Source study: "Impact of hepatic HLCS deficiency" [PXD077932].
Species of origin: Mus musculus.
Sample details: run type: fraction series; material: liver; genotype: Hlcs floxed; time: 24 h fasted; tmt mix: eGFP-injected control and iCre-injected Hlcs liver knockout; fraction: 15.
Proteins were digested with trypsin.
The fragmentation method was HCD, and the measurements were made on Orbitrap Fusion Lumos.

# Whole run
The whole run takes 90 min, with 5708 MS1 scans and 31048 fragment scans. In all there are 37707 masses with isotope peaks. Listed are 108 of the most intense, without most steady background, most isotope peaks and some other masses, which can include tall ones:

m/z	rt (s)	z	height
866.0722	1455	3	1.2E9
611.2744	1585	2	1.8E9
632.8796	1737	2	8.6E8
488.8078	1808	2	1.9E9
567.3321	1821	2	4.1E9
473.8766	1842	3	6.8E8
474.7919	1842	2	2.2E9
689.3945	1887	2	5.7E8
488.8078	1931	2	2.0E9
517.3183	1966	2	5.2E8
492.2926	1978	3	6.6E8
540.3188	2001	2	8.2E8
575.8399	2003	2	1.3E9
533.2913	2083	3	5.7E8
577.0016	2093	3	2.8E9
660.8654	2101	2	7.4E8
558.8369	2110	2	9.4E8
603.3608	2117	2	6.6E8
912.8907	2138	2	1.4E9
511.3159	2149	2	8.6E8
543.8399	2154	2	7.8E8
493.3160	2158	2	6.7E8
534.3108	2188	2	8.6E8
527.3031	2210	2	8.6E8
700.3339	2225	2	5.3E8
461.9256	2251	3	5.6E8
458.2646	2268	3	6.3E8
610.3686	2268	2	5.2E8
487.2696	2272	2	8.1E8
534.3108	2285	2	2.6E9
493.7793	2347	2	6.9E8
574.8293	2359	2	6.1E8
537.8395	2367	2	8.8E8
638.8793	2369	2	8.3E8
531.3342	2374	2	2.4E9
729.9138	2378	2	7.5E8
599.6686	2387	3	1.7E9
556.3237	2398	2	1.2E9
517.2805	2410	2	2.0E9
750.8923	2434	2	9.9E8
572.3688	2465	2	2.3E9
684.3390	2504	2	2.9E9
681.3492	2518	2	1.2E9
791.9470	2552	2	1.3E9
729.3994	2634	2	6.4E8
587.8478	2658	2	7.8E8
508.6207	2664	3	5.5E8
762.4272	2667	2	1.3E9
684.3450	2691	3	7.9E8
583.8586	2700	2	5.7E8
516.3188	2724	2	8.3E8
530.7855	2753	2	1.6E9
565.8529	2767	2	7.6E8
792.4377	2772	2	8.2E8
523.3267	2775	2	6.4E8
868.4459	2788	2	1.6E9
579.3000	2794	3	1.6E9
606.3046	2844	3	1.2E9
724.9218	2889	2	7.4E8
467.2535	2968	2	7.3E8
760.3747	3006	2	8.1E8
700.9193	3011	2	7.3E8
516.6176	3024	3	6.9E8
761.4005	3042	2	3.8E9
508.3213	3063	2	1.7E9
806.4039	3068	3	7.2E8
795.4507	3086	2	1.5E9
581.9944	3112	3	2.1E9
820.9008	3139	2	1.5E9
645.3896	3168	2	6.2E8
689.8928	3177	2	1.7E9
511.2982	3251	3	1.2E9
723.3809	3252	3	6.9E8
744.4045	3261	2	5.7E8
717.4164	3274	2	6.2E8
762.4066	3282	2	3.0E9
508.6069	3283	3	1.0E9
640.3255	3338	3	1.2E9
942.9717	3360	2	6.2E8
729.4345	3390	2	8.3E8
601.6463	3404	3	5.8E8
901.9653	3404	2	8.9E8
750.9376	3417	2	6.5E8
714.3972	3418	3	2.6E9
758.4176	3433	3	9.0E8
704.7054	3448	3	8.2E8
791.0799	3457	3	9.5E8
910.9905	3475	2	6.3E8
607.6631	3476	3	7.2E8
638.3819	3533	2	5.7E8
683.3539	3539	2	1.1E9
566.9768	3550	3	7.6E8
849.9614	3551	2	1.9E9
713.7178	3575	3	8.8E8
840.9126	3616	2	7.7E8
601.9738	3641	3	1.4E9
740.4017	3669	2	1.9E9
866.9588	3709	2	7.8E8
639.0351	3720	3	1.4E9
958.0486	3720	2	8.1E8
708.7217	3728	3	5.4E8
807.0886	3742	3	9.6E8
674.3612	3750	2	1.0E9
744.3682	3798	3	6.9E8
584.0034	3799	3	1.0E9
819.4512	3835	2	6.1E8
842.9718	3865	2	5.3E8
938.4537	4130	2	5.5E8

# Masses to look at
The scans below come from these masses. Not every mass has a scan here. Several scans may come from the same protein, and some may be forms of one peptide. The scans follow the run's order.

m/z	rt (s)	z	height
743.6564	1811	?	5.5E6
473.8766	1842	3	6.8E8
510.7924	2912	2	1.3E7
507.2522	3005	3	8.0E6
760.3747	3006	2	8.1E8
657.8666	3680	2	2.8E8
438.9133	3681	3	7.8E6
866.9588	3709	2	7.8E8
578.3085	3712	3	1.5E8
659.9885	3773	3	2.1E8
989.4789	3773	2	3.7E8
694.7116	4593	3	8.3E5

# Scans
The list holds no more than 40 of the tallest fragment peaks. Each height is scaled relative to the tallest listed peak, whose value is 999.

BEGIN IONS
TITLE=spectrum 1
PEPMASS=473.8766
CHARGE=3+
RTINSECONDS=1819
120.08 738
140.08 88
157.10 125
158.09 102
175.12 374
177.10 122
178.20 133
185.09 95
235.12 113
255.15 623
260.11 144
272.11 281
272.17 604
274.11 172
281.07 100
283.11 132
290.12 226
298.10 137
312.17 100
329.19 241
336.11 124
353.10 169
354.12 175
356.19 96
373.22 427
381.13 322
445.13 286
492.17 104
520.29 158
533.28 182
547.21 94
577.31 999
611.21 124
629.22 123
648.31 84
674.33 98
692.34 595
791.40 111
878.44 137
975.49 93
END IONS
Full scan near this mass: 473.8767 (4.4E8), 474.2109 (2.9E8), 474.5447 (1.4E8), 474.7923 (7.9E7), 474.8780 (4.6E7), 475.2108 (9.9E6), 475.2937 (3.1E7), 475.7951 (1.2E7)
Labelled peaks: imm(F) 120.08 | internal-PS-CO 157.10 | y1-NH3 158.09 | y1 175.12 | internal-PS 185.09 | internal-HP 235.12 | y2-NH3 255.15 | y2 272.17 | internal-C[Carbamidomethyl]H 298.10 | y3-NH3 356.19 | y3 373.22 | b3-CH4SO 381.13 | b3 445.13 | y4 520.29 | y5 577.31 | b5-H2O 611.21 | b5 629.22 | y6-H2O 674.33 | y6 692.34 | y7 791.40 | y8 878.44 | y9 975.49
What it could be:
  M[Oxidation]C[Carbamidomethyl]HPSVDGFTPR (strong)
From: Carbamoyl-phosphate synthase [ammonia], mitochondrial (Cps1, Q8C196)

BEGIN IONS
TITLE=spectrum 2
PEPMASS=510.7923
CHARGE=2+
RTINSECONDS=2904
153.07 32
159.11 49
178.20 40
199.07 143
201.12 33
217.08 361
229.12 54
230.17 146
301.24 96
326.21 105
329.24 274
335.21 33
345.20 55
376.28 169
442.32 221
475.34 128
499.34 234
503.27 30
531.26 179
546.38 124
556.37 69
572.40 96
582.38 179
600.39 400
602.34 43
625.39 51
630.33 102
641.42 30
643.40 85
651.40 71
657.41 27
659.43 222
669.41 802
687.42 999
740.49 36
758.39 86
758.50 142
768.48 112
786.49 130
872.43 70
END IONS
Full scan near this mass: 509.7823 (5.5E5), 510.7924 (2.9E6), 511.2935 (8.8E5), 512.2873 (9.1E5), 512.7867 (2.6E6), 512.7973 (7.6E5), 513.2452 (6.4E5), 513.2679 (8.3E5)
Labelled peaks: internal-VE-CO 201.12 | y2-H2O 217.08 | internal-VE 229.12 | intact tag 230.17 | a1 301.24 | b1 329.24 | b2 442.32 | b3 499.34 | a4 572.40 | b4-H2O 582.38 | b4 600.39 | a5 659.43 | b5-H2O 669.41 | b5 687.42 | a6 758.50 | b6-H2O 768.48 | b6 786.49
What it could be:
  [TMT6plex]-VLGTSVES (very strong)
From: Carbamoyl-phosphate synthase [ammonia], mitochondrial (Cps1, Q8C196)

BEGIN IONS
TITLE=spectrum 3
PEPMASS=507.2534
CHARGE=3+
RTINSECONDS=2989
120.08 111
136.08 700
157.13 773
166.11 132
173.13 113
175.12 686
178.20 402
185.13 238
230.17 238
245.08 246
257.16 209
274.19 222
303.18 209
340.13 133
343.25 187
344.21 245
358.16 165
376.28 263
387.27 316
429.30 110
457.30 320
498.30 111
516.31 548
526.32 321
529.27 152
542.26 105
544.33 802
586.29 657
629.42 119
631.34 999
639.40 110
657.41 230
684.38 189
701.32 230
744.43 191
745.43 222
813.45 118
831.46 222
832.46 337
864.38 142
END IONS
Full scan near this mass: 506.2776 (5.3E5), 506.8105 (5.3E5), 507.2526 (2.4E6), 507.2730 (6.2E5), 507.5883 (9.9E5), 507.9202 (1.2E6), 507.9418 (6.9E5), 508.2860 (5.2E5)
Labelled peaks: a2 157.13 | y1 175.12 | b2 185.13 | internal-DE 245.08 | y2-NH3 257.16 | y2 274.19 | internal-LDE 358.16 | y3 387.27 | y4-H2O 498.30 | y4 516.31 | b5 542.26 | y5 631.34 | y6 744.43 | y7-H2O 813.45 | y7 831.46
What it could be:
  ALENNM[Oxidation]SLDEIVR (very strong)
From: Carbamoyl-phosphate synthase [ammonia], mitochondrial (Cps1, Q8C196)

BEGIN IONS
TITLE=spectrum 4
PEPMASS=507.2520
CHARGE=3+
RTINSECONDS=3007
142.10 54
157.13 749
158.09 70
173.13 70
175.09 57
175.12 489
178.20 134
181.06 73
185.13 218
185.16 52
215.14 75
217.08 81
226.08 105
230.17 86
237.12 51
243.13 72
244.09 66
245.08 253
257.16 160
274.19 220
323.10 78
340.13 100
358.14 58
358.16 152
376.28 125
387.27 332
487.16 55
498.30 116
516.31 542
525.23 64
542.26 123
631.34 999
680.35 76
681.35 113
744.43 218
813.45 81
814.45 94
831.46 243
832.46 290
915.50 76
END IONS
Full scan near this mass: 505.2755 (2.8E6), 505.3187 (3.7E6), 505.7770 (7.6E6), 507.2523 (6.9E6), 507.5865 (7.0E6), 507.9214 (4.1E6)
The same precursor as scan 3 and at about the same time. Shared peaks include that scan's b5, y1, y2, y3, y4, y5, y6 and y7.
Labelled peaks: a2 157.13 | y1-NH3 158.09 | y1 175.12 | b2 185.13 | internal-LE-CO 215.14 | internal-DE-CO 217.08 | internal-EN-H2O 226.08 | internal-LE 243.13 | internal-EN 244.09 | internal-DE 245.08 | y2-NH3 257.16 | y2 274.19 | internal-ENN-H2O 340.13 | internal-ENN 358.14 | internal-LDE 358.16 | y3 387.27 | y4-H2O 498.30 | y4 516.31 | b5-NH3 525.23 | b5 542.26 | y5 631.34 | y6 744.43 | y7-H2O 813.45 | y7 831.46
What it could be:
  ALENNM[Oxidation]SLDEIVR (very strong)
From: Carbamoyl-phosphate synthase [ammonia], mitochondrial (Cps1, Q8C196)

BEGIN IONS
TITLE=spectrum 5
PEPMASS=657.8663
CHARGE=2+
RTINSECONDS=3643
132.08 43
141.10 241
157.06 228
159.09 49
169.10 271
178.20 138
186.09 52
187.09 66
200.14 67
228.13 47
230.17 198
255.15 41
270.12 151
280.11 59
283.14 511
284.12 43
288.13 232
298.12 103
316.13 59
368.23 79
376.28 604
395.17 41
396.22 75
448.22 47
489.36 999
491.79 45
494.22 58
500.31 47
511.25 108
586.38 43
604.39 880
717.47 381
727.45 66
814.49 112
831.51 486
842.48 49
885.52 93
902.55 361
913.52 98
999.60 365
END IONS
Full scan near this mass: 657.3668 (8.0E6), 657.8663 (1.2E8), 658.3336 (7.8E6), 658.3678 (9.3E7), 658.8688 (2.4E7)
Labelled peaks: internal-PA-CO 141.10 | imm(W) 159.09 | internal-PA 169.10 | internal-AN 186.09 | internal-NL-CO 200.14 | internal-NL 228.13 | intact tag 230.17 | internal-PAN 283.14 | a2 288.13 | b2-H2O 298.12 | b2 316.13 | y1 376.28 | b3-H2O 395.17 | internal-PANL 396.22 | y2 489.36 | y7-NH3²⁺ 491.79 | y7²⁺ 500.31 | internal-PANLD 511.25 | y3-H2O 586.38 | y3 604.39 | y4 717.47 | y5-NH3 814.49 | y5 831.51 | y6-NH3 885.52 | y6 902.55 | y7 999.60
What it could be:
  EWPANLDLK[TMT6plex] (very strong)
From: Carbamoyl-phosphate synthase [ammonia], mitochondrial (Cps1, Q8C196)

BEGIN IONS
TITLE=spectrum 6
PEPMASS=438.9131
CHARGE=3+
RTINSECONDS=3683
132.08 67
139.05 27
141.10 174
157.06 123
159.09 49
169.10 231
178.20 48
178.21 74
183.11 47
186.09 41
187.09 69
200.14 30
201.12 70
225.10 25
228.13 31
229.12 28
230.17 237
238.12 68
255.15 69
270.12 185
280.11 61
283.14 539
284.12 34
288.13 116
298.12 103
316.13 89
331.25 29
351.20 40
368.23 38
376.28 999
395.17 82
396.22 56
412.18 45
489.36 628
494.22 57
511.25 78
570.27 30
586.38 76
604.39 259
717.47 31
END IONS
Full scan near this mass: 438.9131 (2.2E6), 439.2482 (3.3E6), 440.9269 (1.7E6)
The same neutral mass as scan 5, in a different charge state. Recurring here: scan 5's b2, y1, y2, y3 and y4.
Labelled peaks: internal-PA-CO 141.10 | imm(W) 159.09 | internal-PA 169.10 | internal-AN 186.09 | internal-NL-CO 200.14 | internal-LD-CO 201.12 | internal-NL 228.13 | internal-LD 229.12 | intact tag 230.17 | internal-PAN 283.14 | a2 288.13 | b2-H2O 298.12 | b2 316.13 | y1 376.28 | b3-H2O 395.17 | internal-PANL 396.22 | y2 489.36 | internal-PANLD 511.25 | y3-H2O 586.38 | y3 604.39 | y4 717.47
What it could be:
  EWPANLDLK[TMT6plex] (very strong)
From: Carbamoyl-phosphate synthase [ammonia], mitochondrial (Cps1, Q8C196)

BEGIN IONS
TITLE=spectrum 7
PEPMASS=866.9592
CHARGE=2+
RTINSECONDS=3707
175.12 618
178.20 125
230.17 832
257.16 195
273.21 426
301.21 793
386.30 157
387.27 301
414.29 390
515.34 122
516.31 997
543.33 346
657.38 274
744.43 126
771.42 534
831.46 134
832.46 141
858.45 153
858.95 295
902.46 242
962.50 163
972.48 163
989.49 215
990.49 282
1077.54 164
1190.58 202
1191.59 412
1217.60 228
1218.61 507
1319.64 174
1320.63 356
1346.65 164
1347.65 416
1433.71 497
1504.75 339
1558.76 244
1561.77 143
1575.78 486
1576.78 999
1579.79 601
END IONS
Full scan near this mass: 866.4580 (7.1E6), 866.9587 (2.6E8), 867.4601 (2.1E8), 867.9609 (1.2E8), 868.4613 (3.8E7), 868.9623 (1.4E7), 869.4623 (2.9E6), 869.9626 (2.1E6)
Relative to scan 3, this peptide measures about 213.17 Da heavier. Recurring here: that scan's y1, y3, y4, y6 and y7.
Labelled peaks: y1 175.12 | intact tag 230.17 | y2-NH3 257.16 | a1 273.21 | b1 301.21 | a2 386.30 | y3 387.27 | b2 414.29 | a3 515.34 | y4 516.31 | b3 543.33 | b4 657.38 | y6 744.43 | b5 771.42 | y7 831.46 | y7 iso1 832.46 | b6 902.46 | y8 962.50 | b7 989.49 | y10 1190.58 | b9 1217.60 | y11 1319.64 | b10 1346.65
What it could be:
  [TMT6plex]-ALENNMSLDEIVR (very strong)
From: Carbamoyl-phosphate synthase [ammonia], mitochondrial (Cps1, Q8C196)

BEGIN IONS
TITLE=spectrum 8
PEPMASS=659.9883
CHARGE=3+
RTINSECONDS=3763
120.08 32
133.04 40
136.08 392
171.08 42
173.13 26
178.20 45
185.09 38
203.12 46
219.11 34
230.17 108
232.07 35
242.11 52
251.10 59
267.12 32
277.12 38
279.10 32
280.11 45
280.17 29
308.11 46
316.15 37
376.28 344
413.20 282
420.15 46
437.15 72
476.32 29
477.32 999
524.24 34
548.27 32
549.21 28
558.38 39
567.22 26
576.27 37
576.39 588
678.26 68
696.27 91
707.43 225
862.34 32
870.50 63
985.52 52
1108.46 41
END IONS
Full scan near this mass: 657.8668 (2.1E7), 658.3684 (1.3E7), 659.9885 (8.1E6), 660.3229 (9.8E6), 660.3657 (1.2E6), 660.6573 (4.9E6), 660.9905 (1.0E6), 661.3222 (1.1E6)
Labelled peaks: imm(F) 120.08 | imm(C(cam)) 133.04 | imm(Y) 136.08 | b2-H2O 171.08 | internal-PS 185.09 | intact tag 230.17 | internal-AC[Carbamidomethyl] 232.07 | b3-H2O 242.11 | internal-DY-CO 251.10 | internal-FE 277.12 | internal-DY 279.10 | internal-C[Carbamidomethyl]F-CO 280.11 | internal-C[Carbamidomethyl]F 308.11 | internal-SLD 316.15 | y1 376.28 | internal-PSLD 413.20 | b4 420.15 | internal-C[Carbamidomethyl]FE 437.15 | y2 477.32 | b5-H2O 549.21 | y3-H2O 558.38 | b5 567.22 | internal-PSLDY 576.27 | y3 576.39 | b6-H2O 678.26 | b6 696.27 | y4 707.43 | b8-H2O 862.34 | y5 870.50 | y6 985.52 | b10 1108.46
What it could be:
  TSAC[Carbamidomethyl]FEPSLDYMVTK[TMT6plex] (very strong)
From: Carbamoyl-phosphate synthase [ammonia], mitochondrial (Cps1, Q8C196)

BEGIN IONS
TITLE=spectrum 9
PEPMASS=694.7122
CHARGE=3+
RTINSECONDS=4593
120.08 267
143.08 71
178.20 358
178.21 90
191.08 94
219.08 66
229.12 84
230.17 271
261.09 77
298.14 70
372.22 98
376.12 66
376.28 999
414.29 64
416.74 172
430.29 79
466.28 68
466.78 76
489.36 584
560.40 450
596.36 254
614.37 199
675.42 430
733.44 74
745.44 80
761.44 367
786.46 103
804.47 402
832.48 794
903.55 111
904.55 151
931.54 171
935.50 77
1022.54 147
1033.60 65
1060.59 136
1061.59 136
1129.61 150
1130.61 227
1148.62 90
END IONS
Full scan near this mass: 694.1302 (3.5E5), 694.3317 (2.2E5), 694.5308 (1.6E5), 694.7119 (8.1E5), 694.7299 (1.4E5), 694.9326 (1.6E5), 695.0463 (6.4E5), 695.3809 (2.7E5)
Labelled peaks: imm(F) 120.08 | internal-SM-CO 191.08 | internal-SM 219.08 | internal-VE 229.12 | intact tag 230.17 | internal-ME 261.09 | internal-MED 376.12 | y1 376.28 | b2 414.29 | y2 489.36 | y3 560.40 | b4-H2O 596.36 | b4 614.37 | y4 675.42 | a5 733.44 | b5 761.44 | y5-H2O 786.46 | y5 804.47 | b6 832.48 | a7 903.55 | b7 931.54 | y6 935.50 | y7 1022.54 | b8 1060.59 | b8 iso1 1061.59 | b9-H2O 1129.61
What it could be:
  [TMT6plex]-IAP[Oxidation]SFAVESMEDALK[TMT6plex] (moderate)
From: Carbamoyl-phosphate synthase [ammonia], mitochondrial (Cps1, Q8C196), if the peptide is right

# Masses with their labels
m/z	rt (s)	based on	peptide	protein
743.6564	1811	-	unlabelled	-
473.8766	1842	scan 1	M[Oxidation]C[Carbamidomethyl]HPSVDGFTPR	Cps1
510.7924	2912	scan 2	[TMT6plex]-VLGTSVES	Cps1
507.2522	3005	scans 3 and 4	ALENNM[Oxidation]SLDEIVR	Cps1
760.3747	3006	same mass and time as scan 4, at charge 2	ALENNM[Oxidation]SLDEIVR	Cps1
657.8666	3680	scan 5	EWPANLDLK[TMT6plex]	Cps1
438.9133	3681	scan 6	EWPANLDLK[TMT6plex]	Cps1
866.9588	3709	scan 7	[TMT6plex]-ALENNMSLDEIVR	Cps1
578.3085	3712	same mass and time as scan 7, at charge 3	[TMT6plex]-ALENNMSLDEIVR	Cps1
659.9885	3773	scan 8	TSAC[Carbamidomethyl]FEPSLDYMVTK[TMT6plex]	Cps1
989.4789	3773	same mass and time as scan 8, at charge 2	TSAC[Carbamidomethyl]FEPSLDYMVTK[TMT6plex]	Cps1
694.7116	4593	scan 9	[TMT6plex]-IAP[Oxidation]SFAVESMEDALK[TMT6plex] (uncertain)	Cps1, if the peptide is right

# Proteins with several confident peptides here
- Scans 1, 2, 3, 4, 5, 6, 7 and 8: 5 peptides of Carbamoyl-phosphate synthase [ammonia], mitochondrial (Cps1, Q8C196). These scans cover residues 533-540, 758-772, 815-826, 832-840 and 857-869 of its 1500 residues. Scan 9 may belong here too.